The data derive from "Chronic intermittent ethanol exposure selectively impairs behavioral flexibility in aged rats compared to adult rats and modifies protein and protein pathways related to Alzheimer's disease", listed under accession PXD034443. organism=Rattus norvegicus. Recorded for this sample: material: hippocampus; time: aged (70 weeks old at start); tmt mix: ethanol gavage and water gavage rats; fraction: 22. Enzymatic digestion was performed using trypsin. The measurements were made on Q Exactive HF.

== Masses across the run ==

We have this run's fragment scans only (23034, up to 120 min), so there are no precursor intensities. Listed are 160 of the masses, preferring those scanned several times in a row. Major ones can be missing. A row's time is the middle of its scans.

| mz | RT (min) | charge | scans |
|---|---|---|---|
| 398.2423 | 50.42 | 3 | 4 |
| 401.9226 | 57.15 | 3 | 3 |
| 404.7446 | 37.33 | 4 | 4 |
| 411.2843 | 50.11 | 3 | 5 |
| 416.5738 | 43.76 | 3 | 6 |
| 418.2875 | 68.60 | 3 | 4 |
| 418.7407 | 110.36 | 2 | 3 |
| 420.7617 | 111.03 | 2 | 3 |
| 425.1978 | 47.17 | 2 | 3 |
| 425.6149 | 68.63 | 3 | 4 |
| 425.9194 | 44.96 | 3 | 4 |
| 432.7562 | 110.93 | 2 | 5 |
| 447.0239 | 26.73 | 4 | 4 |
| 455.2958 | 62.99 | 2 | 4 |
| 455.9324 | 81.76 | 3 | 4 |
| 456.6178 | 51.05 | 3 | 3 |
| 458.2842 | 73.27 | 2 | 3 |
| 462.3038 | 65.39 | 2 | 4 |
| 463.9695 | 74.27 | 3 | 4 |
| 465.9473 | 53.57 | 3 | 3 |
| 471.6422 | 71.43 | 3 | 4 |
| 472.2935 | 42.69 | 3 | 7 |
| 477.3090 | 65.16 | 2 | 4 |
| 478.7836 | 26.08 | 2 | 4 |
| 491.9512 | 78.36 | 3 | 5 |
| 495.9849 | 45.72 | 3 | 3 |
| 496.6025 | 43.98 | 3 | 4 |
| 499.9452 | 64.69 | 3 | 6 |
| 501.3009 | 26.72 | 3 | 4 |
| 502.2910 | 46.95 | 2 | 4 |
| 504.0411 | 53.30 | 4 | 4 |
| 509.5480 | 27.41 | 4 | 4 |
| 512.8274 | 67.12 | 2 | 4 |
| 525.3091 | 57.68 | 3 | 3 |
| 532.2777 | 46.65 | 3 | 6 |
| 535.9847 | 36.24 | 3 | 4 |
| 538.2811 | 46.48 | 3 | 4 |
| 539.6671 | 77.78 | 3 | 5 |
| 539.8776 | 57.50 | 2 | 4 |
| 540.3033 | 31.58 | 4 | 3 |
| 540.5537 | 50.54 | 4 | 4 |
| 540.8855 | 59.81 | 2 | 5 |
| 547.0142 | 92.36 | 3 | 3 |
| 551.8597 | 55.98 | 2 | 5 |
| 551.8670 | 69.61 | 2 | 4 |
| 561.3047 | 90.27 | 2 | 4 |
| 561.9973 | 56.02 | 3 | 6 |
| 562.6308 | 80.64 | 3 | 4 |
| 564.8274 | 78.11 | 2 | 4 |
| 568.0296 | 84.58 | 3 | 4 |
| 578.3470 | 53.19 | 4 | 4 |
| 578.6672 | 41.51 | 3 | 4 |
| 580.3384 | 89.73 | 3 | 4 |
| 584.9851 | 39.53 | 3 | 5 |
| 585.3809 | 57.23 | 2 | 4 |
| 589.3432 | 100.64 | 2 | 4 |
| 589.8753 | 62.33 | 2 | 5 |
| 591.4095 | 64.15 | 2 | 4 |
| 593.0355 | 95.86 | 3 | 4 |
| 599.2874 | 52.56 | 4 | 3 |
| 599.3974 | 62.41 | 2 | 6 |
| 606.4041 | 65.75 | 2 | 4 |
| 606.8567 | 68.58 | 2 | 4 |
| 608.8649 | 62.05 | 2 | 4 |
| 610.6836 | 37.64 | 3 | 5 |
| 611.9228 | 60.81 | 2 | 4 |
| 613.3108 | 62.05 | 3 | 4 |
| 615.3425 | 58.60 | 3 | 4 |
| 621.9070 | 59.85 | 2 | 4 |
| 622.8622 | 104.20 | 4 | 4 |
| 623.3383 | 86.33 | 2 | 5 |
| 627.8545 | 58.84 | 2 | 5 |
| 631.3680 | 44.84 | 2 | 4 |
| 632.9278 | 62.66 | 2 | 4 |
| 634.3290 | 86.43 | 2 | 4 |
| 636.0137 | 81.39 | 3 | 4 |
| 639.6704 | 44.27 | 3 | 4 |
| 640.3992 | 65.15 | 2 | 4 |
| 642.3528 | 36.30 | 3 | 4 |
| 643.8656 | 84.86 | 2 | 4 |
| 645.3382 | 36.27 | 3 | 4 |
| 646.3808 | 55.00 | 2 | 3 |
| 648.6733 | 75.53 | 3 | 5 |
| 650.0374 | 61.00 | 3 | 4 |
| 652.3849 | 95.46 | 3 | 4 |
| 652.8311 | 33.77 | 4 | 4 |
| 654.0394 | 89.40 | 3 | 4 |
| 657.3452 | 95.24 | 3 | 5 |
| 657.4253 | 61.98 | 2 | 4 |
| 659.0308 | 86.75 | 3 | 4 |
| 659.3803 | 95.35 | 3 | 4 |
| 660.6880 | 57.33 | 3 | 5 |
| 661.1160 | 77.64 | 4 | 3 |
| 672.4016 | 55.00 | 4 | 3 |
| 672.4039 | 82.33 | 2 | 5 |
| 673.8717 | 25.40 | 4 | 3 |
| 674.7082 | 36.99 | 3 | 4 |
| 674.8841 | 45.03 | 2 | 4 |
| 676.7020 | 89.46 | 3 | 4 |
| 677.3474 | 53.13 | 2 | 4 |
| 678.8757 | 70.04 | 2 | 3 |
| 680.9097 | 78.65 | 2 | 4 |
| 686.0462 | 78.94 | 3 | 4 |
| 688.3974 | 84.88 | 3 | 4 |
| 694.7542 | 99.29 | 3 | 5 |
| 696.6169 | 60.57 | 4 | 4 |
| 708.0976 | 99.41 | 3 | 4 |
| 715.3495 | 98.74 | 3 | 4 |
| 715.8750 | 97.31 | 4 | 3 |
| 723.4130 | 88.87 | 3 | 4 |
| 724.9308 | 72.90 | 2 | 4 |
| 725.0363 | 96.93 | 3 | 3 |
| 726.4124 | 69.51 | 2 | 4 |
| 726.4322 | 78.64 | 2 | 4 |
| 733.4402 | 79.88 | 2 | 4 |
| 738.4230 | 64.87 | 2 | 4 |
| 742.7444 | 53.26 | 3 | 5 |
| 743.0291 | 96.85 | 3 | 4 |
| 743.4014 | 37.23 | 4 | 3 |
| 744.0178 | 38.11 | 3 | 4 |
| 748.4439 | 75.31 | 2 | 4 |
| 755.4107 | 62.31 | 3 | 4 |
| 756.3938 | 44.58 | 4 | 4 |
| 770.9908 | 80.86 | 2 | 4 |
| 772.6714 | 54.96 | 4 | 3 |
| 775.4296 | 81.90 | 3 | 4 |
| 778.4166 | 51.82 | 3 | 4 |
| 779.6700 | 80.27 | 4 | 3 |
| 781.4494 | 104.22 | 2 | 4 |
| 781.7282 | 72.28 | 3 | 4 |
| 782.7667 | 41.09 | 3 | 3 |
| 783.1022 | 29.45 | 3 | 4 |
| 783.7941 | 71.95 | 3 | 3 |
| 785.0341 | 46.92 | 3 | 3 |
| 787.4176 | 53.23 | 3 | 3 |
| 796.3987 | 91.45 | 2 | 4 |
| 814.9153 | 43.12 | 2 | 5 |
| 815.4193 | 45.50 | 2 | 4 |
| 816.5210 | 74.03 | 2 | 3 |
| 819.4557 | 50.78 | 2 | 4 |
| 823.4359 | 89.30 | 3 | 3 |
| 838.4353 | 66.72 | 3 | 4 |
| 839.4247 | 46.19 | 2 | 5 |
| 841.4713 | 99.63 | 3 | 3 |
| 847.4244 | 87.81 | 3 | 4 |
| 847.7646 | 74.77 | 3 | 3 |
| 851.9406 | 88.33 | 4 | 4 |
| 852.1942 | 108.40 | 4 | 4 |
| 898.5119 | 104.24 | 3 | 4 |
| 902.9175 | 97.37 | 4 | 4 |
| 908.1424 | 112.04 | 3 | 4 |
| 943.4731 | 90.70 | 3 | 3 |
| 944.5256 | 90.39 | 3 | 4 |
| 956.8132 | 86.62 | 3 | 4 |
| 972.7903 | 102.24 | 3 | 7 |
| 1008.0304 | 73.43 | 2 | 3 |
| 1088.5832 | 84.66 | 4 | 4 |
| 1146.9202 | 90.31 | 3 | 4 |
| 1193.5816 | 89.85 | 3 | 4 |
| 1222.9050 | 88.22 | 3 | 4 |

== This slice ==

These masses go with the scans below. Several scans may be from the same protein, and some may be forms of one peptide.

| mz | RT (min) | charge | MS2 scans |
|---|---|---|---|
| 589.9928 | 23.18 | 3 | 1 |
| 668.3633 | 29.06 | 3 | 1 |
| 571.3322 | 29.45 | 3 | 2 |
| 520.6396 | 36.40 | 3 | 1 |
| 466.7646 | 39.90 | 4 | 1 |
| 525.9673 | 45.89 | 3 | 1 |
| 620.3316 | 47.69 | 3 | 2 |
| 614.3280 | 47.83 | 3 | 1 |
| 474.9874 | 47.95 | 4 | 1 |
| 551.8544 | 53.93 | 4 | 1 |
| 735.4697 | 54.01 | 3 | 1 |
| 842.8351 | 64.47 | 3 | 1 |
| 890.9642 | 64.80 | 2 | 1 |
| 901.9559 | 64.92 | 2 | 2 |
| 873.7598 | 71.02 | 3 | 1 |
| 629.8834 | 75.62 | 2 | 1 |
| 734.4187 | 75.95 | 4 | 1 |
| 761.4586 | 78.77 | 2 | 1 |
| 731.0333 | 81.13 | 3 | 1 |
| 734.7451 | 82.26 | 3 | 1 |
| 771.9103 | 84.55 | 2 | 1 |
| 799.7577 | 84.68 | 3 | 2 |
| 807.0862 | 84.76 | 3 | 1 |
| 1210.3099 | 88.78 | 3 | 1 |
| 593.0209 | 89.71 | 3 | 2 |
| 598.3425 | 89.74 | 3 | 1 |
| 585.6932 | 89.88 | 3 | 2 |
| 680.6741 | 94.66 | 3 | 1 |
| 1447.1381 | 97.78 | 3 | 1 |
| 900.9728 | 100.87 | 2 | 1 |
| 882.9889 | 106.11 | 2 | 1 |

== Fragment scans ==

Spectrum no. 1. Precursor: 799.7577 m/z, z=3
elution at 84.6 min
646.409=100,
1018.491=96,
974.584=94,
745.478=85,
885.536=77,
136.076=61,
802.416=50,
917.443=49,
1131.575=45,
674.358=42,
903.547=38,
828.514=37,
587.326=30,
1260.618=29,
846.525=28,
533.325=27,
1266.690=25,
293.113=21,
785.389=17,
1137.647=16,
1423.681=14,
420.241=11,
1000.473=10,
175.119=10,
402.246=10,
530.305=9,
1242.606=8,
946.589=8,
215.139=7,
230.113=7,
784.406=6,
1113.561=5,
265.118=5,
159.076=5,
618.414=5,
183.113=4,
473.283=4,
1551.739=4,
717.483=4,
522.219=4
Peak identities:
m/z 646.41: b(3)+
m/z 1018.49: y(11)+
m/z 974.58: b(7)+
m/z 745.48: b(4)+
m/z 885.54: b(6)-H2O+
m/z 136.08: immonium Y
m/z 802.42: y(9)+
m/z 917.44: y(10)+
m/z 1131.58: y(12)+
m/z 674.36: y(8)+
m/z 903.55: b(6)+
m/z 828.51: b(5)-H2O+
m/z 587.33: y(7)+
m/z 1260.62: y(13)+
m/z 846.53: b(5)+
m/z 533.33: b(2)+
m/z 1266.69: b(9)+
m/z 293.11: int. YE
m/z 785.39: y(9)-NH3+
m/z 1137.65: b(8)+
m/z 1423.68: y(14)+
m/z 420.24: b(1)+
m/z 1000.47: y(11)-H2O+
m/z 175.12: y(1)+
m/z 402.25: y(4)+
m/z 530.31: y(6)+
m/z 1242.61: y(13)-H2O+
m/z 946.59: a(7)+
m/z 215.14: int. IT
m/z 230.11: int. TGA
m/z 784.41: y(9)-H2O+
m/z 1113.56: y(12)-H2O+
m/z 265.12: int. YE-CO
m/z 159.08: int. TG
m/z 618.41: a(3)+
m/z 473.28: y(5)+
m/z 1551.74: y(16)+
m/z 717.48: a(4)+
Suggested sequence: (tmtpro)-DLLVTGAYEITDQSGGAGGLR
Confidence in the match: 99%

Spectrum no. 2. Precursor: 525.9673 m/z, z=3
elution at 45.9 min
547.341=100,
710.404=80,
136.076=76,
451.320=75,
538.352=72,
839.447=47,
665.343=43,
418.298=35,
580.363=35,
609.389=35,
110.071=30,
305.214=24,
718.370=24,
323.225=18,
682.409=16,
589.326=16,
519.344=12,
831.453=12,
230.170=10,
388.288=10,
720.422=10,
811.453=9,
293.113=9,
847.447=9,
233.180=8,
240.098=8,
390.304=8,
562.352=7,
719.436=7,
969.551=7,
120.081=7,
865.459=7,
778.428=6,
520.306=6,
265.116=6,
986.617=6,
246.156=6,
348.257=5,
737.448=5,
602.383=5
Peak identities:
m/z 547.34: b(2)+
m/z 710.40: b(3)+
m/z 136.08: immonium Y
m/z 451.32: y(1)+
m/z 538.35: y(2)+
m/z 839.45: b(4)+
m/z 418.30: b(1)+
m/z 609.39: y(3)+
m/z 305.21: whole tag
m/z 682.41: a(3)+
m/z 519.34: a(2)+
m/z 720.42: y(4)-NH3+
m/z 811.45: a(4)+
m/z 293.11: int. EY
m/z 390.30: a(1)+
m/z 719.44: y(4)-H2O+
m/z 265.12: int. EY-CO
m/z 737.45: y(4)+
Suggested sequence: (tmtpro)-LEYEQASK(tmtpro)
Confidence in the match: 99%

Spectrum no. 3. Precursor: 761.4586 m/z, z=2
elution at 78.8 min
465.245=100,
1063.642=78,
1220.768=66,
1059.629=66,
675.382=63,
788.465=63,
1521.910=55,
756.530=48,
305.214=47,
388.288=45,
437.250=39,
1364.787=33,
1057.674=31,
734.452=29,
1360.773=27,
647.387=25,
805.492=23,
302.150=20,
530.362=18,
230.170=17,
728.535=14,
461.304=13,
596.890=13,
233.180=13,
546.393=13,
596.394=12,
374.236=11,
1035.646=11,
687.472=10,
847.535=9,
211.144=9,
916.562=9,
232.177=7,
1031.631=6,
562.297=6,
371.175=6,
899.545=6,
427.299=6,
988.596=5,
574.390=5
Peak identities:
m/z 465.25: b(1)+
m/z 1220.77: b(5)+
m/z 675.38: b(3)+
m/z 788.47: b(4)+
m/z 1521.91: precursor+
m/z 756.53: int. PLLK(tmtpro)
m/z 305.21: whole tag
m/z 437.25: a(1)+
m/z 1057.67: y(6)+
m/z 734.45: y(3)+
m/z 647.39: a(3)+
m/z 302.15: y(2)+
m/z 530.36: int. K(tmtpro)P
m/z 546.39: int. LK(tmtpro)
m/z 847.54: y(4)+
m/z 211.14: int. PL
m/z 562.30: b(2)+
Suggested sequence: (tmtpro)-C(cam)PLLK(tmtpro)PW
Confidence in the match: 95%

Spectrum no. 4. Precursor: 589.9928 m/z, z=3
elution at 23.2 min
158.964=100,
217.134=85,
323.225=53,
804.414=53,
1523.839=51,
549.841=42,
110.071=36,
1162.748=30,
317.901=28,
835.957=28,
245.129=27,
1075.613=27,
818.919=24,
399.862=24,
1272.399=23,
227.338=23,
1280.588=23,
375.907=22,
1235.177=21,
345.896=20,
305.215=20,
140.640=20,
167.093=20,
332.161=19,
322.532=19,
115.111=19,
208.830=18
Peak identities: no ion series assigned
Suggested sequence: none found

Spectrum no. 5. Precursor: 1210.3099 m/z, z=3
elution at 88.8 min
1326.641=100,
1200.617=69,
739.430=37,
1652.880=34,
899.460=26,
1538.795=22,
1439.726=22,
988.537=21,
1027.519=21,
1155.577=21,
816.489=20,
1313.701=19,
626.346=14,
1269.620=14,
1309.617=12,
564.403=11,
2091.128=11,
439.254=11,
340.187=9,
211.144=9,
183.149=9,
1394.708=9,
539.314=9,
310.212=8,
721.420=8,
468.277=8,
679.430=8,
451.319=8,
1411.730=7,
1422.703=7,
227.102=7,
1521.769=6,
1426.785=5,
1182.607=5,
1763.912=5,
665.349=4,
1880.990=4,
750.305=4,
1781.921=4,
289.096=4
Peak identities:
m/z 1326.64: b(9)+
m/z 1200.62: y(8)+
m/z 739.43: b(4)+
m/z 1652.88: y(12)+
m/z 899.46: b(5)+
m/z 1538.80: b(11)+
m/z 1439.73: b(10)+
m/z 988.54: y(6)+
m/z 1027.52: b(6)+
m/z 1155.58: b(7)+
m/z 816.49: y(4)+
m/z 1313.70: y(9)+
m/z 626.35: b(3)+
m/z 1269.62: b(8)+
m/z 1309.62: b(9)-NH3+
m/z 564.40: y(2)+
m/z 2091.13: y(16)+
m/z 439.25: int. PIVE
m/z 340.19: int. PEI
m/z 211.14: int. PI
m/z 183.15: int. PI-CO
m/z 539.31: b(2)+
m/z 310.21: int. IVP
m/z 721.42: b(4)-H2O+
m/z 468.28: b(1)+
m/z 679.43: y(3)+
m/z 451.32: y(1)+
m/z 1411.73: a(10)+
m/z 1422.70: b(10)-NH3+
m/z 227.10: int. EP
m/z 1521.77: b(11)-NH3+
m/z 1426.79: y(10)+
m/z 1182.61: y(8)-H2O+
m/z 1763.91: y(13)-H2O+
m/z 665.35: int. PIVEPE
m/z 1880.99: y(14)+
m/z 1781.92: y(13)+
m/z 289.10: int. C(cam)Q
Suggested sequence: (tmtpro)-YASIC(cam)QQNGIVPIVEPEILPDGDHDLK(tmtpro)
Confidence in the match: 99%

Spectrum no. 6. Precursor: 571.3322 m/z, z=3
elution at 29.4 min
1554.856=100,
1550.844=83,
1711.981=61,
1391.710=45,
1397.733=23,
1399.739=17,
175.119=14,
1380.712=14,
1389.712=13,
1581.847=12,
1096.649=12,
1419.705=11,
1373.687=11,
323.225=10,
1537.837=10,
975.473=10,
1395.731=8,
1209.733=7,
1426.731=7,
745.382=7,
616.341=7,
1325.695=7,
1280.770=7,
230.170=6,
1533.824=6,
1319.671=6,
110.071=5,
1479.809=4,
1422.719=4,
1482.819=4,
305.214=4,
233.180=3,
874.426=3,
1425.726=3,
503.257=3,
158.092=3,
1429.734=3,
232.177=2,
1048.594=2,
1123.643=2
Peak identities:
m/z 1711.98: precursor+
m/z 175.12: y(1)+
m/z 1096.65: b(4)+
m/z 975.47: y(8)+
m/z 1209.73: b(5)+
m/z 745.38: y(6)+
m/z 616.34: y(5)+
m/z 1280.77: b(6)+
m/z 305.21: whole tag
m/z 874.43: y(7)+
m/z 503.26: y(4)+
m/z 158.09: y(1)-NH3+
Suggested sequence: (tmtpro)-K(tmtpro)TEEIAQER
Confidence in the match: 90%

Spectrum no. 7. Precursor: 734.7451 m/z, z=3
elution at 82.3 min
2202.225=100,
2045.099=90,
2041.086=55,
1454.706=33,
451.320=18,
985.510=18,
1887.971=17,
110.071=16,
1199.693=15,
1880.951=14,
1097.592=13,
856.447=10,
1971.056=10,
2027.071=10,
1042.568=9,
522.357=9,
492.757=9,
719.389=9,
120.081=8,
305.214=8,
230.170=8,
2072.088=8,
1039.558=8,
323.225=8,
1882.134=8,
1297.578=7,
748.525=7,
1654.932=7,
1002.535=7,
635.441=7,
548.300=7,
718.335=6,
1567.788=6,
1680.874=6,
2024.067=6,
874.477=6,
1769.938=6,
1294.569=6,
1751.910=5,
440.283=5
Peak identities:
m/z 2202.23: precursor+
m/z 1454.71: b(11)+
m/z 451.32: y(1)+
m/z 522.36: y(2)+
m/z 305.21: whole tag
m/z 748.53: y(4)+
m/z 1654.93: y(13)+
m/z 635.44: y(3)+
m/z 548.30: b(2)+
m/z 1567.79: b(12)+
m/z 1680.87: b(13)+
m/z 1751.91: b(14)+
Suggested sequence: (tmtpro)-QDQVLDVSGADILAK(tmtpro) plus a sodium ion in place of a proton (+21.982 Da), site not determined
Confidence in the match: 40%

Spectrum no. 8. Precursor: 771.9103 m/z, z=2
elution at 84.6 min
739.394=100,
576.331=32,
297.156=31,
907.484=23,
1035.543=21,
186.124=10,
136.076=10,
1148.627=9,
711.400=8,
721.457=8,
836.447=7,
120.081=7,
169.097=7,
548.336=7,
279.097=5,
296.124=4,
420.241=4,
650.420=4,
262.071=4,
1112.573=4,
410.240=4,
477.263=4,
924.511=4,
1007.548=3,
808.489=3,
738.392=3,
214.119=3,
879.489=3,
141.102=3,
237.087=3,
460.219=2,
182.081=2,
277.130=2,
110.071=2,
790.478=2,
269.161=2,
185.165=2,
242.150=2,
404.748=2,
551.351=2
Peak identities:
m/z 739.39: b(4)+
m/z 576.33: b(3)+
m/z 297.16: int. PAQ
m/z 907.48: b(6)+
m/z 1035.54: b(7)+
m/z 186.12: int. VN-CO
m/z 136.08: immonium Y
m/z 1148.63: b(8)+
m/z 711.40: a(4)+
m/z 836.45: b(5)+
m/z 169.10: int. PA
m/z 548.34: a(3)+
m/z 279.10: y(2)-NH3+
m/z 296.12: y(2)+
m/z 420.24: b(1)+
m/z 410.24: int. PAQL
m/z 477.26: b(2)+
m/z 1007.55: a(7)+
m/z 214.12: int. VN
m/z 879.49: a(6)+
m/z 141.10: int. PA-CO
m/z 460.22: int. YPAQ
m/z 182.08: y(1)+
m/z 242.15: int. QL
Suggested sequence: (tmtpro)-DGVYPAQLVNY
Confidence in the match: 99%

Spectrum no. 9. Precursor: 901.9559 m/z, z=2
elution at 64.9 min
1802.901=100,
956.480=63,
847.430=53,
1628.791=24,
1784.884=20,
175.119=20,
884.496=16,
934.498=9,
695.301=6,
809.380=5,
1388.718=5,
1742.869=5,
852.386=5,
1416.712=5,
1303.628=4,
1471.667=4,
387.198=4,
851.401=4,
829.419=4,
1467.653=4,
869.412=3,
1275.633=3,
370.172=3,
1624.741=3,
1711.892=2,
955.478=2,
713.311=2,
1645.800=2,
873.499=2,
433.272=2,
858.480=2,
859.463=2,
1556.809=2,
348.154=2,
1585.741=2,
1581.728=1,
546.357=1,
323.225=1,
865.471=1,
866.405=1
Peak identities:
m/z 1802.90: precursor+
m/z 956.48: b(5)+
m/z 847.43: y(7)+
m/z 1628.79: b(11)+
m/z 175.12: y(1)+
m/z 1388.72: a(9)+
m/z 1416.71: b(9)+
m/z 1303.63: b(8)+
m/z 387.20: y(3)+
m/z 829.42: y(7)-H2O+
m/z 1275.63: a(8)+
m/z 370.17: y(3)-NH3+
m/z 433.27: b(1)+
m/z 348.15: int. PSY
m/z 546.36: b(2)+
Suggested sequence: (tmtpro)-QLIC(cam)DPSYIPDR plus a sodium ion in place of a proton (+21.982 Da), site not determined
Confidence in the match: 90%

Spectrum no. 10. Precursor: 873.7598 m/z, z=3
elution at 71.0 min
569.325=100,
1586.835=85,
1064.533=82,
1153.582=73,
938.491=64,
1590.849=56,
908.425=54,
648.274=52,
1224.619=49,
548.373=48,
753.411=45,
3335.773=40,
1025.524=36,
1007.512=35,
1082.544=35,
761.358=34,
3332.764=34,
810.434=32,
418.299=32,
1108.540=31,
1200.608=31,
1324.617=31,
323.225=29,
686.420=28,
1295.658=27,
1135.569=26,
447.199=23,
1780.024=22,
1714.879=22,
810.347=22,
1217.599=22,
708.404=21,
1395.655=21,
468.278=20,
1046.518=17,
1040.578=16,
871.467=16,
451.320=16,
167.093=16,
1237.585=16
Peak identities:
m/z 569.33: b(2)+
m/z 1064.53: b(8)-H2O+
m/z 1153.58: b(9)+
m/z 938.49: b(6)+
m/z 908.43: y(7)+
m/z 648.27: y(5)+
m/z 1224.62: b(10)+
m/z 753.41: b(4)+
m/z 1025.52: b(7)+
m/z 1007.51: b(7)-H2O+
m/z 1082.54: b(8)+
m/z 761.36: y(6)+
m/z 810.43: b(5)+
m/z 1108.54: y(9)+
m/z 1324.62: y(11)+
m/z 1295.66: b(11)+
m/z 1135.57: b(9)-H2O+
m/z 447.20: y(3)+
m/z 1395.66: y(12)+
m/z 468.28: b(1)+
m/z 1237.59: y(10)+
Suggested sequence: (tmtpro)-YTPSGQSGAAASESLFISNH(cam)AY
Confidence in the match: 70%

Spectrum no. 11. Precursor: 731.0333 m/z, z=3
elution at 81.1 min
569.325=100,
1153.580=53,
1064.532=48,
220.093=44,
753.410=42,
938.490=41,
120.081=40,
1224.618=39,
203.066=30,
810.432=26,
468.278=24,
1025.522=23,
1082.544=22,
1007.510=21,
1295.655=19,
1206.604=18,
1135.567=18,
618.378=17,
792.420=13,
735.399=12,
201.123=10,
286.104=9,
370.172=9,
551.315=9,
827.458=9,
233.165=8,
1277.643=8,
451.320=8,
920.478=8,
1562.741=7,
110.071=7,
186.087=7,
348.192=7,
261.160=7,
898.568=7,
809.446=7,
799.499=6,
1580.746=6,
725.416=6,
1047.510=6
Peak identities:
m/z 569.33: b(2)+
m/z 1153.58: b(9)+
m/z 1064.53: b(8)-H2O+
m/z 220.09: y(2)+
m/z 753.41: b(4)+
m/z 938.49: b(6)+
m/z 120.08: immonium F
m/z 1224.62: b(10)+
m/z 203.07: y(2)-NH3+
m/z 810.43: b(5)+
m/z 468.28: b(1)+
m/z 1025.52: b(7)+
m/z 1082.54: b(8)+
m/z 1007.51: b(7)-H2O+
m/z 1295.66: b(11)+
m/z 1206.60: b(10)-H2O+
m/z 1135.57: b(9)-H2O+
m/z 792.42: b(5)-H2O+
m/z 735.40: b(4)-H2O+
m/z 201.12: int. SL
m/z 370.17: int. PSGQ
m/z 551.32: b(2)-H2O+
m/z 233.17: int. LF-CO
m/z 1277.64: b(11)-H2O+
m/z 920.48: b(6)-H2O+
m/z 186.09: int. GQ
m/z 348.19: int. SLF
m/z 261.16: int. LF
m/z 1580.75: b(14)-H2O+
m/z 725.42: a(4)+
Suggested sequence: (tmtpro)-YTPSGQSGAAASESLFISN
Confidence in the match: 99%

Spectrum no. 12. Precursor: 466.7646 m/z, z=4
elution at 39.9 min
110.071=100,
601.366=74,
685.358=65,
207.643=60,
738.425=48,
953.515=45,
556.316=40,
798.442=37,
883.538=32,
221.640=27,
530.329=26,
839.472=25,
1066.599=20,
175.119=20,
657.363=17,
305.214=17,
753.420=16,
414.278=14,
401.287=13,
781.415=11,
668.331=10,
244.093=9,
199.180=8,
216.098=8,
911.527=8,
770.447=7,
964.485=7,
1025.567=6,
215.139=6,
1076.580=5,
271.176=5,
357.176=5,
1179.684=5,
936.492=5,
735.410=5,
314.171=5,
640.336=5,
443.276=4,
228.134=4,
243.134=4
Peak identities:
m/z 110.07: immonium H
m/z 601.37: y(5)+
m/z 685.36: b(3)+
m/z 738.43: y(6)+
m/z 953.52: y(8)+
m/z 556.32: b(2)+
m/z 798.44: b(4)+
m/z 221.64: b(1)++
m/z 530.33: y(4)+
m/z 839.47: y(7)+
m/z 1066.60: y(9)+
m/z 175.12: y(1)+
m/z 657.36: a(3)+
m/z 305.21: whole tag
m/z 414.28: a(1)+
m/z 401.29: y(3)+
m/z 781.42: b(4)-NH3+
m/z 668.33: b(3)-NH3+
m/z 244.09: int. NE
m/z 216.10: int. NT
m/z 911.53: b(5)+
m/z 770.45: a(4)+
m/z 1025.57: b(6)+
m/z 215.14: int. EL-CO
m/z 271.18: y(2)-NH3+
m/z 357.18: int. NEL
m/z 1179.68: y(10)+
m/z 936.49: y(8)-NH3+
m/z 314.17: int. AEL
m/z 228.13: int. IN
m/z 243.13: int. EL
Suggested sequence: (tmtpro)-HNELINTHAELLR
Confidence in the match: 99%

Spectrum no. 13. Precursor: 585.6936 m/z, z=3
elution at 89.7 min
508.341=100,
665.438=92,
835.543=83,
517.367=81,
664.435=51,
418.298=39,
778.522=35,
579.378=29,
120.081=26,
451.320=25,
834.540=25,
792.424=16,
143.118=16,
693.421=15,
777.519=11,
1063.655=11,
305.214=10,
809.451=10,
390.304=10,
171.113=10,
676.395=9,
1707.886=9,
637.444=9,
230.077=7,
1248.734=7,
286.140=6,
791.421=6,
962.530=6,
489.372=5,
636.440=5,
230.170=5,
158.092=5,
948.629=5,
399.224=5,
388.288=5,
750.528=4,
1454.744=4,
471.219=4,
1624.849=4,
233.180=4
Peak identities:
m/z 508.34: y(2)+
m/z 517.37: b(2)+
m/z 664.44: b(3)+
m/z 418.30: b(1)+
m/z 579.38: y(3)+
m/z 120.08: immonium F
m/z 451.32: y(1)+
m/z 834.54: b(5)+
m/z 143.12: int. LG-CO
m/z 693.42: y(4)+
m/z 777.52: b(4)+
m/z 305.21: whole tag
m/z 390.30: a(1)+
m/z 171.11: int. LG
m/z 676.40: y(4)-NH3+
m/z 230.08: int. DN
m/z 286.14: int. GLD
m/z 791.42: y(5)-NH3+
m/z 489.37: a(2)+
m/z 636.44: a(3)+
m/z 399.22: int. LGLD
Suggested sequence: (tmtpro)-LVFLGLDNAGK(tmtpro)
Confidence in the match: 99%

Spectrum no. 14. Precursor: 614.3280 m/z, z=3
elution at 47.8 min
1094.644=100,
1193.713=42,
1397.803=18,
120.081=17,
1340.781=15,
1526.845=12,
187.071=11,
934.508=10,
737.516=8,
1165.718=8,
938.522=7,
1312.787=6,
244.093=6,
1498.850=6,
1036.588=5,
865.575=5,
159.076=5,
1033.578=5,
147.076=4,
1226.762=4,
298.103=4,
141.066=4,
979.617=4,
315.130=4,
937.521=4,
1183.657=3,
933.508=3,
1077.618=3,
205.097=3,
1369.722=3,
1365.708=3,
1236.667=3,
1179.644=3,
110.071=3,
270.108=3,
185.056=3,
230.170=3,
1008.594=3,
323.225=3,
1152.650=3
Peak identities:
m/z 1094.64: b(4)+
m/z 1193.71: b(5)+
m/z 1397.80: b(7)+
m/z 120.08: immonium F
m/z 1340.78: b(6)+
m/z 1526.85: b(8)+
m/z 187.07: int. GE
m/z 737.52: b(1)+
m/z 1165.72: a(5)+
m/z 1312.79: a(6)+
m/z 244.09: y(2)+
m/z 1498.85: a(8)+
m/z 865.58: b(2)+
m/z 159.08: int. GE-CO
m/z 147.08: y(1)+
m/z 298.10: y(3)-NH3+
m/z 979.62: b(3)+
m/z 315.13: y(3)+
m/z 1077.62: b(4)-NH3+
m/z 205.10: int. FG
Suggested sequence: (tmtpro)-K(tmtpro)QNDVFGEAD(-h2o)Q
Confidence in the match: 90%

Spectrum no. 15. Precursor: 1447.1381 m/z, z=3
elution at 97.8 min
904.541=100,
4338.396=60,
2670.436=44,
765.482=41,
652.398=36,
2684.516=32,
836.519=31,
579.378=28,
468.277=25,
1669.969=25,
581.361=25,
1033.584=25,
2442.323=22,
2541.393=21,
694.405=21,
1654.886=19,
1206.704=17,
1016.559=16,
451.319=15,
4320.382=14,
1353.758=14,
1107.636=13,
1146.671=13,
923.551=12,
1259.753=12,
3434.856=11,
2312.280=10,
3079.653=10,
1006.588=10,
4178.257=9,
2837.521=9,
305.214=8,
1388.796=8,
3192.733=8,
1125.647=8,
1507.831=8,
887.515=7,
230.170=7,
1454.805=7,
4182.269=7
Peak identities:
m/z 904.54: y(5)+
m/z 2670.44: b(19)+
m/z 765.48: b(4)+
m/z 652.40: b(3)+
m/z 836.52: b(5)+
m/z 579.38: y(2)+
m/z 468.28: b(1)+
m/z 1669.97: y(12)+
m/z 581.36: b(2)+
m/z 1033.58: y(6)+
m/z 2442.32: b(17)+
m/z 2541.39: b(18)+
m/z 694.41: y(3)+
m/z 1654.89: b(13)+
m/z 1206.70: b(9)-H2O+
m/z 1016.56: y(6)-NH3+
m/z 451.32: y(1)+
m/z 1353.76: b(10)+
m/z 1107.64: b(8)-H2O+
m/z 1146.67: y(7)+
m/z 923.55: b(6)+
m/z 1259.75: y(8)+
m/z 1006.59: b(7)-H2O+
m/z 305.21: whole tag
m/z 1388.80: y(9)+
m/z 1125.65: b(8)+
m/z 1507.83: b(12)-H2O+
m/z 887.52: y(5)-NH3+
m/z 1454.81: b(11)+
Suggested sequence: (tmtpro)-YIAIASTTVETAEPEK(tmtpro)EVEPALELLEPIDQK(tmtpro)
Confidence in the match: 99%

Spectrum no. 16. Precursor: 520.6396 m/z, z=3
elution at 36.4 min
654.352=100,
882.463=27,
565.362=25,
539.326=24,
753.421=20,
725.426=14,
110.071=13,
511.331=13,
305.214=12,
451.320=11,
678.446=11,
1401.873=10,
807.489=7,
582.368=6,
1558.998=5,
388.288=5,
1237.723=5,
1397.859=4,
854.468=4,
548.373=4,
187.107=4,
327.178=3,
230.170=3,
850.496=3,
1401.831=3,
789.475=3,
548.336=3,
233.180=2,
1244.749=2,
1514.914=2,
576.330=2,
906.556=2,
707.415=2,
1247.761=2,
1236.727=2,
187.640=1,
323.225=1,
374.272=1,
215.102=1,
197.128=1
Peak identities:
m/z 654.35: b(3)+
m/z 882.46: b(5)+
m/z 565.36: y(2)+
m/z 539.33: b(2)+
m/z 753.42: b(4)+
m/z 725.43: a(4)+
m/z 110.07: immonium H
m/z 511.33: a(2)+
m/z 305.21: whole tag
m/z 451.32: y(1)+
m/z 678.45: y(3)+
m/z 807.49: y(4)+
m/z 854.47: a(5)+
m/z 187.11: int. DV-CO
m/z 789.48: y(4)-H2O+
m/z 548.34: y(2)-NH3+
m/z 906.56: y(5)+
m/z 374.27: a(1)+
m/z 215.10: int. DV
Suggested sequence: (tmtpro)-PHDVEINK(tmtpro)
Confidence in the match: 99%

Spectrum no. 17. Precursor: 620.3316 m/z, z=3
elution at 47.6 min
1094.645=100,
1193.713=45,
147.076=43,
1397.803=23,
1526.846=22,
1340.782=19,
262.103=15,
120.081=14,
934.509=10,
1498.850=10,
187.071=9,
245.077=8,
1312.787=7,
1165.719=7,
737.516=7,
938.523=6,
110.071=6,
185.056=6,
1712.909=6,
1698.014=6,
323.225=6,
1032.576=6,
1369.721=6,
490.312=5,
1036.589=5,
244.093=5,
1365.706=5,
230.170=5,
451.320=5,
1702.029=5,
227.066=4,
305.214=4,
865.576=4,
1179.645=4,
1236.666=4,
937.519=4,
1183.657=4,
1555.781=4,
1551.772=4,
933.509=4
Compared with scan 14, the neutral mass is about 18.01 Da heavier. Recurring here: that scan's b(1)+, b(2)+, b(4)+, b(5)+, b(6)+, b(7)+, b(8)+ and y(1)+. Moved by the same mass: scan 14's y(2)+ to 262.10.
Peak identities:
m/z 1094.65: b(4)+
m/z 1193.71: b(5)+
m/z 147.08: y(1)+
m/z 1397.80: b(7)+
m/z 1526.85: b(8)+
m/z 1340.78: b(6)+
m/z 262.10: y(2)+
m/z 120.08: immonium F
m/z 1498.85: a(8)+
m/z 187.07: int. GE
m/z 245.08: y(2)-NH3+
m/z 1312.79: a(6)+
m/z 1165.72: a(5)+
m/z 737.52: b(1)+
m/z 1712.91: b(10)+
m/z 490.31: b(3)++
m/z 244.09: y(2)-H2O+
m/z 305.21: whole tag
m/z 865.58: b(2)+
Suggested sequence: (tmtpro)-K(tmtpro)QNDVFGEADQ
Confidence in the match: 99%

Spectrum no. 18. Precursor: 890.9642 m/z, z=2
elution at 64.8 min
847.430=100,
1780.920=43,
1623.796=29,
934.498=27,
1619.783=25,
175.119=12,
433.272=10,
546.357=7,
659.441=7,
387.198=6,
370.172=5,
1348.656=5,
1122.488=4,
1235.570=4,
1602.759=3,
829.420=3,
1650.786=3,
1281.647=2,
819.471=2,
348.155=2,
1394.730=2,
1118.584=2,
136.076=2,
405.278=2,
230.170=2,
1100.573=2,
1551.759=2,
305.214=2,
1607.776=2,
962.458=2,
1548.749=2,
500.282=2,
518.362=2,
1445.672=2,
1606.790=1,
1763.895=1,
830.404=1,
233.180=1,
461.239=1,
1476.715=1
Relative to scan 9, this peptide measures about 21.98 Da lighter. The peaks in common include scan 9's b(1)+, b(2)+, y(1)+, y(3)+ and y(7)+. Shifted by that mass: scan 9's b(5)+ to 934.50, b(8)+ to 1281.65, b(9)+ to 1394.73.
Peak identities:
m/z 847.43: y(7)+
m/z 1780.92: precursor+
m/z 934.50: b(5)+
m/z 175.12: y(1)+
m/z 433.27: b(1)+
m/z 546.36: b(2)+
m/z 659.44: b(3)+
m/z 387.20: y(3)+
m/z 370.17: y(3)-NH3+
m/z 1348.66: y(11)+
m/z 1122.49: y(9)+
m/z 1235.57: y(10)+
m/z 829.42: y(7)-H2O+
m/z 1281.65: b(8)+
m/z 819.47: b(4)+
m/z 348.16: int. PSY
m/z 1394.73: b(9)+
m/z 1118.58: b(7)+
m/z 136.08: immonium Y
m/z 405.28: a(1)+
m/z 1100.57: b(7)-H2O+
m/z 305.21: whole tag
m/z 962.46: y(8)+
m/z 500.28: y(4)+
m/z 518.36: a(2)+
m/z 830.40: y(7)-NH3+
m/z 461.24: int. PSYI
Suggested sequence: (tmtpro)-QLIC(cam)DPSYIPDR
Confidence in the match: 99%

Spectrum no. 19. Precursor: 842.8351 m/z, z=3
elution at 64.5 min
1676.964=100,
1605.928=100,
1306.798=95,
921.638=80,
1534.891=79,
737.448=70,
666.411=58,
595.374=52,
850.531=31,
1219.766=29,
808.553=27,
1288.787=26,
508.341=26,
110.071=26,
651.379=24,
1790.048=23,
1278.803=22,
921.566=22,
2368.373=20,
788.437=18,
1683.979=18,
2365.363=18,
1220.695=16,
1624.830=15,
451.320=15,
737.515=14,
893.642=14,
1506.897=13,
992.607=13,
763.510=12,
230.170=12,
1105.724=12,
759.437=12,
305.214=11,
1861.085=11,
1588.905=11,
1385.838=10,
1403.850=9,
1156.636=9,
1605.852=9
Peak identities:
m/z 1676.96: b(11)+
m/z 1605.93: b(10)+
m/z 1306.80: b(7)+
m/z 921.64: b(3)+
m/z 1534.89: b(9)+
m/z 737.45: y(5)+
m/z 666.41: y(4)+
m/z 595.37: y(3)+
m/z 850.53: y(6)+
m/z 1219.77: b(6)+
m/z 808.55: b(2)+
m/z 1288.79: b(7)-H2O+
m/z 508.34: y(2)+
m/z 1790.05: b(12)+
m/z 1278.80: a(7)+
m/z 921.57: y(7)+
m/z 1220.70: y(10)+
m/z 451.32: y(1)+
m/z 737.52: b(1)+
m/z 893.64: a(3)+
m/z 1506.90: a(9)+
m/z 992.61: y(8)+
m/z 1105.72: b(5)+
m/z 759.44: b(9)-NH3++
m/z 305.21: whole tag
m/z 1861.09: b(13)+
m/z 1588.91: b(10)-NH3+
m/z 1385.84: b(8)-H2O+
m/z 1403.85: b(8)+
m/z 1605.85: y(14)+
Suggested sequence: (tmtpro)-K(tmtpro)ALPSNSPMAALAASGK(tmtpro)
Confidence in the match: 99%

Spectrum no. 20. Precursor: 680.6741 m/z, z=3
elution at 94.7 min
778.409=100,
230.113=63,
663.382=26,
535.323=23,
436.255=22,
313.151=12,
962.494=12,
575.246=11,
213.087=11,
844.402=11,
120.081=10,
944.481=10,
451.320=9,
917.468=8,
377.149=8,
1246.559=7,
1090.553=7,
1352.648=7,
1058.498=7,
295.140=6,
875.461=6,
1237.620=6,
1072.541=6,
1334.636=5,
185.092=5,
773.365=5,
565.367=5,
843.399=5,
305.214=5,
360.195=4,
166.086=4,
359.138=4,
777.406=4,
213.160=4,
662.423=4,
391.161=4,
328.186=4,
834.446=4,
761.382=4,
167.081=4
Peak identities: no ion series assigned
Suggested sequence: unidentified

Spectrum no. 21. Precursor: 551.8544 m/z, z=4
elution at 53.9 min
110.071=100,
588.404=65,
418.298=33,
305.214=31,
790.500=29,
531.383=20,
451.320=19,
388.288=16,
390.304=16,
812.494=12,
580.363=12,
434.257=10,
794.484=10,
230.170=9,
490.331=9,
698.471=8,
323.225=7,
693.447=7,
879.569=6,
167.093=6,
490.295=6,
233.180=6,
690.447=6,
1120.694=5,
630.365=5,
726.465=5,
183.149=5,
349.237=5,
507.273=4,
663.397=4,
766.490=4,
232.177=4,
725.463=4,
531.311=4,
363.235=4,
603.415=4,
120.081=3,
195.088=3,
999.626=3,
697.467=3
Peak identities:
m/z 110.07: immonium H
m/z 588.40: b(3)+
m/z 418.30: b(1)+
m/z 305.21: whole tag
m/z 790.50: y(4)+
m/z 531.38: b(2)+
m/z 451.32: y(1)+
m/z 390.30: a(1)+
m/z 812.49: b(5)+
m/z 580.36: y(2)+
m/z 794.48: b(5)-H2O+
m/z 490.33: int. GK(tmtpro)
m/z 693.45: y(3)+
m/z 167.09: int. GH-CO
m/z 690.45: int. SLGK(tmtpro)
m/z 725.46: b(4)+
m/z 363.24: b(4)++
m/z 603.42: int. LGK(tmtpro)
m/z 195.09: int. GH
m/z 697.47: a(4)+
Suggested sequence: (tmtpro)-LIGHSLGK(tmtpro)PLEK(tmtpro)
Confidence in the match: 99%

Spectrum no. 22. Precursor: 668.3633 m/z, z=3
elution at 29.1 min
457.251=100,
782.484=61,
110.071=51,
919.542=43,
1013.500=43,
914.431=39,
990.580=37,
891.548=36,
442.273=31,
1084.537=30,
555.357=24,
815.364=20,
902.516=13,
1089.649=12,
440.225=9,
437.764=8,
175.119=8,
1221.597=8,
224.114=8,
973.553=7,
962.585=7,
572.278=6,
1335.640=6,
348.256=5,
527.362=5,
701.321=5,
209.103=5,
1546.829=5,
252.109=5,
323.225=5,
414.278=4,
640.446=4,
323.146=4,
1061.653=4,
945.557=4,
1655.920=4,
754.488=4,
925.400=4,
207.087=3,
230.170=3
Peak identities:
m/z 457.25: y(4)+
m/z 782.48: b(4)+
m/z 110.07: immonium H
m/z 919.54: b(5)+
m/z 1013.50: y(9)+
m/z 914.43: y(8)+
m/z 990.58: b(6)+
m/z 891.55: a(5)+
m/z 442.27: b(1)+
m/z 1084.54: y(10)+
m/z 555.36: b(2)+
m/z 815.36: y(7)+
m/z 902.52: b(5)-NH3+
m/z 1089.65: b(7)+
m/z 440.23: y(4)-NH3+
m/z 175.12: y(1)+
m/z 1221.60: y(11)+
m/z 224.11: int. NH-CO
m/z 973.55: b(6)-NH3+
m/z 962.59: a(6)+
m/z 572.28: y(5)+
m/z 1335.64: y(12)+
m/z 527.36: a(2)+
m/z 701.32: y(6)+
m/z 209.10: int. HA
m/z 1546.83: b(11)+
m/z 252.11: int. NH
m/z 414.28: a(1)+
m/z 640.45: a(3)+
m/z 323.15: int. NHA
m/z 1061.65: a(7)+
m/z 754.49: a(4)+
Suggested sequence: (tmtpro)-HIINHAVVNEDPNAR
Confidence in the match: 99%

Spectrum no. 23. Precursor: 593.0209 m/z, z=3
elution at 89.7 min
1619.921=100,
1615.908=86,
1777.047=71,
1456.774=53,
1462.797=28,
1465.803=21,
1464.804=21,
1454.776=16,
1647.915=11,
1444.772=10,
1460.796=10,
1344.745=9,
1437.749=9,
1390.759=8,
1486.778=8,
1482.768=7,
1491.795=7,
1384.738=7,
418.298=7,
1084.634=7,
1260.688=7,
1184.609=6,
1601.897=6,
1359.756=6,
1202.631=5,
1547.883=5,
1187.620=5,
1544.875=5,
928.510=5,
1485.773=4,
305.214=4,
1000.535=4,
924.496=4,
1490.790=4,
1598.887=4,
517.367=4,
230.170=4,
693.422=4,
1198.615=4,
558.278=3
Peak identities:
m/z 1777.05: precursor+
m/z 418.30: b(1)+
m/z 1084.63: b(7)+
m/z 1260.69: y(9)+
m/z 1359.76: y(10)+
m/z 305.21: whole tag
m/z 1000.54: y(7)+
m/z 517.37: b(2)+
m/z 693.42: y(4)+
Suggested sequence: (tmtpro)-LVFLGLDNAGK(tmtpro), carrying a sodium ion in place of a proton (+21.982 Da) at an undetermined site
Confidence in the match: 35%

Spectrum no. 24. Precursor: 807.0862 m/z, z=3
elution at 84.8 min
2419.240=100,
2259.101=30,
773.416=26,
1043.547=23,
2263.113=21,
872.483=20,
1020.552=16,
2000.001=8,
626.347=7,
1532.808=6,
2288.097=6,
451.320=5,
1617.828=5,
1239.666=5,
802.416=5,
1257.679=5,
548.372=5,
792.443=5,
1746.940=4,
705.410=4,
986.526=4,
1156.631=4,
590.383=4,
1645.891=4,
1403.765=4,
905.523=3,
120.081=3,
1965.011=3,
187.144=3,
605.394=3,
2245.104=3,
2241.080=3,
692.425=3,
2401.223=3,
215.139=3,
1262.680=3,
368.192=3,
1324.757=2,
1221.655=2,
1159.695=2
Peak identities:
m/z 2419.24: precursor+
m/z 2000.00: y(20)+
m/z 1617.83: b(12)+
m/z 802.42: y(9)+
m/z 2245.10: b(20)+
Suggested sequence: (tmtpro)-DLLVTGAYEITDQSGGAGGLR + a sodium ion in place of a proton (+21.982 Da) (site open)
Confidence in the match: 30%
Other contenders: (tmtpro)-VRIPSMQYSESFRNASSR (prob. 25%)

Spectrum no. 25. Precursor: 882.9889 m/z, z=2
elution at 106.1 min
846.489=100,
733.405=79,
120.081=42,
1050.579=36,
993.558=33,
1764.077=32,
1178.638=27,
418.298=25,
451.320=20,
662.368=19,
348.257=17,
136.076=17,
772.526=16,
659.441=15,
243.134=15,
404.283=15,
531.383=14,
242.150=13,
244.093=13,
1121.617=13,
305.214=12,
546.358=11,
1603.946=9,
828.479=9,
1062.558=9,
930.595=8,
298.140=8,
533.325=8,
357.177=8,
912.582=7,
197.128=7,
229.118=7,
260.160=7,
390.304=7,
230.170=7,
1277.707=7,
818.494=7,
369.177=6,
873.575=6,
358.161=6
Peak identities:
m/z 846.49: b(5)+
m/z 733.41: b(4)+
m/z 120.08: immonium F
m/z 1050.58: b(7)+
m/z 993.56: b(6)+
m/z 1178.64: b(9)+
m/z 662.37: b(3)+
m/z 243.13: y(2)-NH3+
m/z 404.28: b(1)+
m/z 242.15: y(2)-H2O+
m/z 244.09: int. DQ
m/z 1121.62: b(8)+
m/z 305.21: whole tag
m/z 828.48: b(5)-H2O+
m/z 533.33: b(2)+
m/z 357.18: y(3)-H2O+
m/z 229.12: int. LD
m/z 260.16: y(2)+
m/z 1277.71: b(10)+
m/z 818.49: a(5)+
m/z 358.16: y(3)-NH3+
Suggested sequence: (tmtpro)-VEEAIFGAGVLDQL
Confidence in the match: 99%

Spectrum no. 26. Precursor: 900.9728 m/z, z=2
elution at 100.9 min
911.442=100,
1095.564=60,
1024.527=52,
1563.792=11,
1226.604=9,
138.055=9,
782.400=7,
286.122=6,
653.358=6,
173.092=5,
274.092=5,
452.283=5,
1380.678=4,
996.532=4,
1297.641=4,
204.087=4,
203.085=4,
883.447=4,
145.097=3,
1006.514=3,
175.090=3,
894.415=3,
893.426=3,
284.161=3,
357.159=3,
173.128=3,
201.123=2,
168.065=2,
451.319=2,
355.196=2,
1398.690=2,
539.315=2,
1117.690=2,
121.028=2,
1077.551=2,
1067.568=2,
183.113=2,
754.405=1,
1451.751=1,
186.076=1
Peak identities:
m/z 911.44: b(5)+
m/z 1095.56: b(7)+
m/z 1024.53: b(6)+
m/z 1226.60: b(8)+
m/z 782.40: b(4)+
m/z 653.36: b(3)+
m/z 173.09: int. AT
m/z 452.28: b(1)+
m/z 1380.68: b(10)-H2O+
m/z 996.53: a(6)+
m/z 1297.64: b(9)+
m/z 203.09: int. AM
m/z 883.45: a(5)+
m/z 145.10: int. AT-CO
m/z 1006.51: b(6)-H2O+
m/z 175.09: int. AM-CO
m/z 894.42: b(5)-NH3+
m/z 893.43: b(5)-H2O+
m/z 173.13: int. TV-CO
m/z 201.12: int. TV
m/z 1398.69: b(10)+
m/z 539.32: b(2)+
m/z 1077.55: b(7)-H2O+
m/z 1067.57: a(7)+
m/z 183.11: int. TV-H2O
m/z 754.41: a(4)+
Suggested sequence: (tmtpro)-FSNEEIAMATVTAL
Confidence in the match: 99%

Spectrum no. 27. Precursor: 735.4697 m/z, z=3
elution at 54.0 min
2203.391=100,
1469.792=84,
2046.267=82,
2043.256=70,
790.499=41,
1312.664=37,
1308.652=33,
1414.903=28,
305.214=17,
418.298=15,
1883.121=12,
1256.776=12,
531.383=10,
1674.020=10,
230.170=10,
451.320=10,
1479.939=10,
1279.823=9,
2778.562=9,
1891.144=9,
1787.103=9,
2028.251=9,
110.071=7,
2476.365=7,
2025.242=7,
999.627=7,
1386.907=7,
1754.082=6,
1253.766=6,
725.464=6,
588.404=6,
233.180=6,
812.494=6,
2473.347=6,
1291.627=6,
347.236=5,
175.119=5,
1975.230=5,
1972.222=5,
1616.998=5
The same neutral mass as scan 21, at another charge and at about the same time. Shared peaks include that scan's b(1)+, b(2)+, b(3)+, b(4)+, b(5)+, y(1)+ and y(4)+.
Peak identities:
m/z 790.50: y(4)+
m/z 1414.90: b(8)+
m/z 305.21: whole tag
m/z 418.30: b(1)+
m/z 531.38: b(2)+
m/z 1674.02: y(10)+
m/z 451.32: y(1)+
m/z 1479.94: y(8)+
m/z 1279.82: y(6)+
m/z 1787.10: y(11)+
m/z 110.07: immonium H
m/z 1386.91: a(8)+
m/z 1754.08: b(11)+
m/z 725.46: b(4)+
m/z 588.40: b(3)+
m/z 812.49: b(5)+
m/z 1617.00: y(9)+
Suggested sequence: (tmtpro)-LIGHSLGK(tmtpro)PLEK(tmtpro)
Confidence in the match: 99%

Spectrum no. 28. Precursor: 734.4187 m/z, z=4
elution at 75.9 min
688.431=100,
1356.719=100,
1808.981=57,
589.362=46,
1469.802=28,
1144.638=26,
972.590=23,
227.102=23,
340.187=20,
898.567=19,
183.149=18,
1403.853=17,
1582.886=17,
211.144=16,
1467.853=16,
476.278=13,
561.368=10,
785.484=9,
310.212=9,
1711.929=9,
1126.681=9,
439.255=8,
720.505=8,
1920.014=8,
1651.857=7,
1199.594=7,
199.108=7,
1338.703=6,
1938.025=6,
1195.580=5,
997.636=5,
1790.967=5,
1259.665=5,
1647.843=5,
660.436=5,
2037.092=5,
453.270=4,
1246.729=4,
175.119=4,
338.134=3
Peak identities:
m/z 688.43: b(4)+
m/z 1356.72: y(9)+
m/z 1808.98: y(13)+
m/z 589.36: b(3)+
m/z 1469.80: y(10)+
m/z 1144.64: y(7)+
m/z 972.59: y(5)+
m/z 227.10: int. EP
m/z 340.19: int. PEI
m/z 898.57: b(6)+
m/z 183.15: int. PI-CO
m/z 1582.89: y(11)+
m/z 211.14: int. PI
m/z 476.28: b(2)+
m/z 561.37: a(3)+
m/z 785.48: b(5)+
m/z 310.21: int. IVP
m/z 1711.93: y(12)+
m/z 1126.68: b(8)+
m/z 439.26: int. PIVE
m/z 720.51: y(3)+
m/z 1920.01: y(14)-H2O+
m/z 199.11: int. EP-CO
m/z 1338.70: y(9)-H2O+
m/z 1938.03: y(14)+
m/z 997.64: b(7)+
m/z 1790.97: y(13)-H2O+
m/z 1259.67: y(8)+
m/z 660.44: a(4)+
m/z 2037.09: y(15)+
m/z 453.27: int. PEIL
m/z 175.12: y(1)+
Suggested sequence: (tmtpro)-NGIVPIVEPEILPDGDHDLK(tmtpro)R
Confidence in the match: 99%

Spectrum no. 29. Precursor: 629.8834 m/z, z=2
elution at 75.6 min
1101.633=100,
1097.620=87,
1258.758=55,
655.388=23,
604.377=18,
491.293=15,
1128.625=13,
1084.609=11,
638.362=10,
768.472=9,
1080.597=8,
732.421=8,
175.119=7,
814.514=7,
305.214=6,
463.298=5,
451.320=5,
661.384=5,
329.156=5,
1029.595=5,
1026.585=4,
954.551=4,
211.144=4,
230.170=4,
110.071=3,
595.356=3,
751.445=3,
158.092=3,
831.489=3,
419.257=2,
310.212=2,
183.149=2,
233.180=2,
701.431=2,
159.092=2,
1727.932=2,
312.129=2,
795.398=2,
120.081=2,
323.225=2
Peak identities:
m/z 1258.76: precursor+
m/z 655.39: y(6)+
m/z 604.38: b(2)+
m/z 491.29: b(1)+
m/z 638.36: y(6)-NH3+
m/z 768.47: y(7)+
m/z 175.12: y(1)+
m/z 814.51: b(4)+
m/z 305.21: whole tag
m/z 463.30: a(1)+
m/z 329.16: y(3)-NH3+
m/z 751.45: y(7)-NH3+
m/z 158.09: y(1)-NH3+
m/z 310.21: int. PLV
m/z 701.43: b(3)+
m/z 159.09: immonium W
Suggested sequence: (tmtpro)-WIPLVNGR
Confidence in the match: 99%

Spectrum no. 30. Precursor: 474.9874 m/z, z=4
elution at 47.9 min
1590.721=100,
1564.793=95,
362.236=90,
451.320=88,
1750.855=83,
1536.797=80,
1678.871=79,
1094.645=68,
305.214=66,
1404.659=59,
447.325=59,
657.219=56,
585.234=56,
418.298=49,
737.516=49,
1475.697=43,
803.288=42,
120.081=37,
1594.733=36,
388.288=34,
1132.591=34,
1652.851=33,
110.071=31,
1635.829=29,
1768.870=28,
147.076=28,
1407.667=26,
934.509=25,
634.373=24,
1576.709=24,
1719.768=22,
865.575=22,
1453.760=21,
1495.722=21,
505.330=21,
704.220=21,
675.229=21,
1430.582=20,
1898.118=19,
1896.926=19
Peak identities: no ion series assigned
Suggested sequence: unassigned

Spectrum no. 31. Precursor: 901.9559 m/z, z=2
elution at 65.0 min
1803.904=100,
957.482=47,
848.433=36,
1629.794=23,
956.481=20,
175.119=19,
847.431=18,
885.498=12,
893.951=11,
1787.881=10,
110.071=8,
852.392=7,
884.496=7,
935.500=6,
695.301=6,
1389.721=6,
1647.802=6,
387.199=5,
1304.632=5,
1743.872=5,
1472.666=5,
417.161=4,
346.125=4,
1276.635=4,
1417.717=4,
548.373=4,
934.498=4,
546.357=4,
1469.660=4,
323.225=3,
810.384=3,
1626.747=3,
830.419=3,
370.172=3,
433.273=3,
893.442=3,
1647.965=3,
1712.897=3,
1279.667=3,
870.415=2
Peak identities:
m/z 956.48: b(5)+
m/z 175.12: y(1)+
m/z 847.43: y(7)+
m/z 387.20: y(3)+
m/z 546.36: b(2)+
m/z 370.17: y(3)-NH3+
m/z 433.27: b(1)+
m/z 893.44: precursor-NH3++
Suggested sequence: (tmtpro)-QLIC(cam)DPSYIPDR, carrying a sodium ion in place of a proton (+21.982 Da) at an undetermined site
Confidence in the match: 40%

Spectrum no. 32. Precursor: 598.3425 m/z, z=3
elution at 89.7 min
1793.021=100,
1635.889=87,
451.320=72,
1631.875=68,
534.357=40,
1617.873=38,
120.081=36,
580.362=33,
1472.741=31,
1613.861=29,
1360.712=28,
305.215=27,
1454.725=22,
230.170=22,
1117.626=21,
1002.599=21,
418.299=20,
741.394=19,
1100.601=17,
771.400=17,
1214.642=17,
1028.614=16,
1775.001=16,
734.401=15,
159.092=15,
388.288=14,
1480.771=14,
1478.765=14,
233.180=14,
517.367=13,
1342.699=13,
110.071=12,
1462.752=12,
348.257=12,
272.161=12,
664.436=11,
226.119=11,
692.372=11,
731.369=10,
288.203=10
Against scan 13, this peptide measures about 37.95 Da heavier. The peaks in common include scan 13's b(1)+, b(2)+, b(3)+ and y(1)+.
Peak identities:
m/z 1793.02: precursor+
m/z 451.32: y(1)+
m/z 120.08: immonium F
m/z 305.22: whole tag
m/z 418.30: b(1)+
m/z 1100.60: b(7)+
m/z 1214.64: b(8)+
m/z 517.37: b(2)+
m/z 1342.70: b(10)+
m/z 664.44: b(3)+
Suggested sequence: (tmtpro)-LVFLGLDNAGK(tmtpro), carrying a calcium ion in place of two protons (+37.947 Da) at an undetermined site
Confidence in the match: 90%

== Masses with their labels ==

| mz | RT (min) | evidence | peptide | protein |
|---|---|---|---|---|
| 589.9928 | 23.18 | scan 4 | unknown | - |
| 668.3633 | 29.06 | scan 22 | (tmtpro)-HIINHAVVNEDPNAR | Kif13b |
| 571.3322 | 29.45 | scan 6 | (tmtpro)-K(tmtpro)TEEIAQER | Kif13b |
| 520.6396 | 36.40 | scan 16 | (tmtpro)-PHDVEINK(tmtpro) | Vapb |
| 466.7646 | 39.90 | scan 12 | (tmtpro)-HNELINTHAELLR | Hip1r |
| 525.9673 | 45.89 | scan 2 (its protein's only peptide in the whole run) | (tmtpro)-LEYEQASK(tmtpro) | Necab3 (rests on one peptide) |
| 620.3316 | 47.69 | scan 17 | (tmtpro)-K(tmtpro)QNDVFGEADQ | Gdi1 |
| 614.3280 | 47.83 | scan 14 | (tmtpro)-K(tmtpro)QNDVFGEAD(-h2o)Q | Gdi1 |
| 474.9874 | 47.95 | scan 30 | unknown | - |
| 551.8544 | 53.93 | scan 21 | (tmtpro)-LIGHSLGK(tmtpro)PLEK(tmtpro) | Rab3gap1 |
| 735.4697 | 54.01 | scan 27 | (tmtpro)-LIGHSLGK(tmtpro)PLEK(tmtpro) | Rab3gap1 |
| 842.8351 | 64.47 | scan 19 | (tmtpro)-K(tmtpro)ALPSNSPMAALAASGK(tmtpro) | Vapb |
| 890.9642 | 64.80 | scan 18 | (tmtpro)-QLIC(cam)DPSYIPDR | Gdi1 |
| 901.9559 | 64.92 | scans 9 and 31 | (tmtpro)-QLIC(cam)DPSYIPDR plus a sodium ion in place of a proton (+21.982 Da), site not determined | Gdi1 |
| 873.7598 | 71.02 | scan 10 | (tmtpro)-YTPSGQSGAAASESLFISNH(cam)AY (uncertain) | Aldoa, if the peptide is right |
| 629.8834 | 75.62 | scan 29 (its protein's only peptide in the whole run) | (tmtpro)-WIPLVNGR | Rhot2 (rests on one peptide) |
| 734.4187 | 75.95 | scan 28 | (tmtpro)-NGIVPIVEPEILPDGDHDLK(tmtpro)R | Aldoa (or a close relative) |
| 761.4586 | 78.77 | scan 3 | (tmtpro)-C(cam)PLLK(tmtpro)PW | Aldoa |
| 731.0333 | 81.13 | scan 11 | (tmtpro)-YTPSGQSGAAASESLFISN | Aldoa |
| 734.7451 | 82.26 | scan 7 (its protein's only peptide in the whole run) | (tmtpro)-QDQVLDVSGADILAK(tmtpro) plus a sodium ion in place of a proton (+21.982 Da), site not determined (only a guess) | Abhd6, if the peptide is right (rests on one peptide) |
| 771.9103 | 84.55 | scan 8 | (tmtpro)-DGVYPAQLVNY | Hip1r |
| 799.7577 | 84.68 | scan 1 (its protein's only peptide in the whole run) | (tmtpro)-DLLVTGAYEITDQSGGAGGLR | Tmed10 (rests on one peptide) |
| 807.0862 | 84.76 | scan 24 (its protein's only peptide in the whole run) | (tmtpro)-DLLVTGAYEITDQSGGAGGLR plus a sodium ion in place of a proton (+21.982 Da), site not determined (only a guess) | Tmed10, if the peptide is right (rests on one peptide) |
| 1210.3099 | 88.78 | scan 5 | (tmtpro)-YASIC(cam)QQNGIVPIVEPEILPDGDHDLK(tmtpro) | Aldoa (or a close relative) |
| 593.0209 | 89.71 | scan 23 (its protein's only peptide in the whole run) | (tmtpro)-LVFLGLDNAGK(tmtpro) + a sodium ion in place of a proton (+21.982 Da) (site open) (only a guess) | Sar1b, if the peptide is right (rests on one peptide) |
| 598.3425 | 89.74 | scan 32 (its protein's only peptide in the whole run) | (tmtpro)-LVFLGLDNAGK(tmtpro) plus a calcium ion in place of two protons (+37.947 Da), site not determined | Sar1b (rests on one peptide) |
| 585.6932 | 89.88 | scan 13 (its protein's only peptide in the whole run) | (tmtpro)-LVFLGLDNAGK(tmtpro) | Sar1b (rests on one peptide) |
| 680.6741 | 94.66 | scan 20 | unknown | - |
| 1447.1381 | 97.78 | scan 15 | (tmtpro)-YIAIASTTVETAEPEK(tmtpro)EVEPALELLEPIDQK(tmtpro) | Gdi1 |
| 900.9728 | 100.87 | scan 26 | (tmtpro)-FSNEEIAMATVTAL | Aldoa |
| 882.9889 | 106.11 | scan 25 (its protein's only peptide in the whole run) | (tmtpro)-VEEAIFGAGVLDQL | Entrep2 (rests on one peptide) |

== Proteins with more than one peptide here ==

- Scans 3, 5, 11, 26 and 28: 5 peptides of Fructose-bisphosphate aldolase A (Aldoa, P05065). These scans cover residues 174-201, 244-257, 290-296 and 343-361 of its 364 residues. 2 of the peptides could also come from a close relative. Scan 10 may belong here too.
- Scans 6 and 22: 2 peptides of Kinesin family member 13B (Kif13b, A0ABK0LK29). These scans cover residues 426-440 and 491-499 of its 1917 residues.
- Scans 8 and 12: 2 peptides of Huntingtin-interacting protein 1-related protein (Hip1r, Q99PW9). These scans cover residues 467-479 and 1069-1079 of its 1079 residues.
- Scans 9, 14, 15, 17 and 18: 3 peptides of Rab GDP dissociation inhibitor alpha (Gdi1, P50398). These scans cover residues 279-290, 349-379 and 437-447 of its 447 residues. Scan 31 may belong here too.
- Scans 16 and 19: 2 peptides of Vesicle-associated membrane protein-associated protein B (Vapb, Q9Z269). These scans cover residues 132-139 and 200-216 of its 243 residues.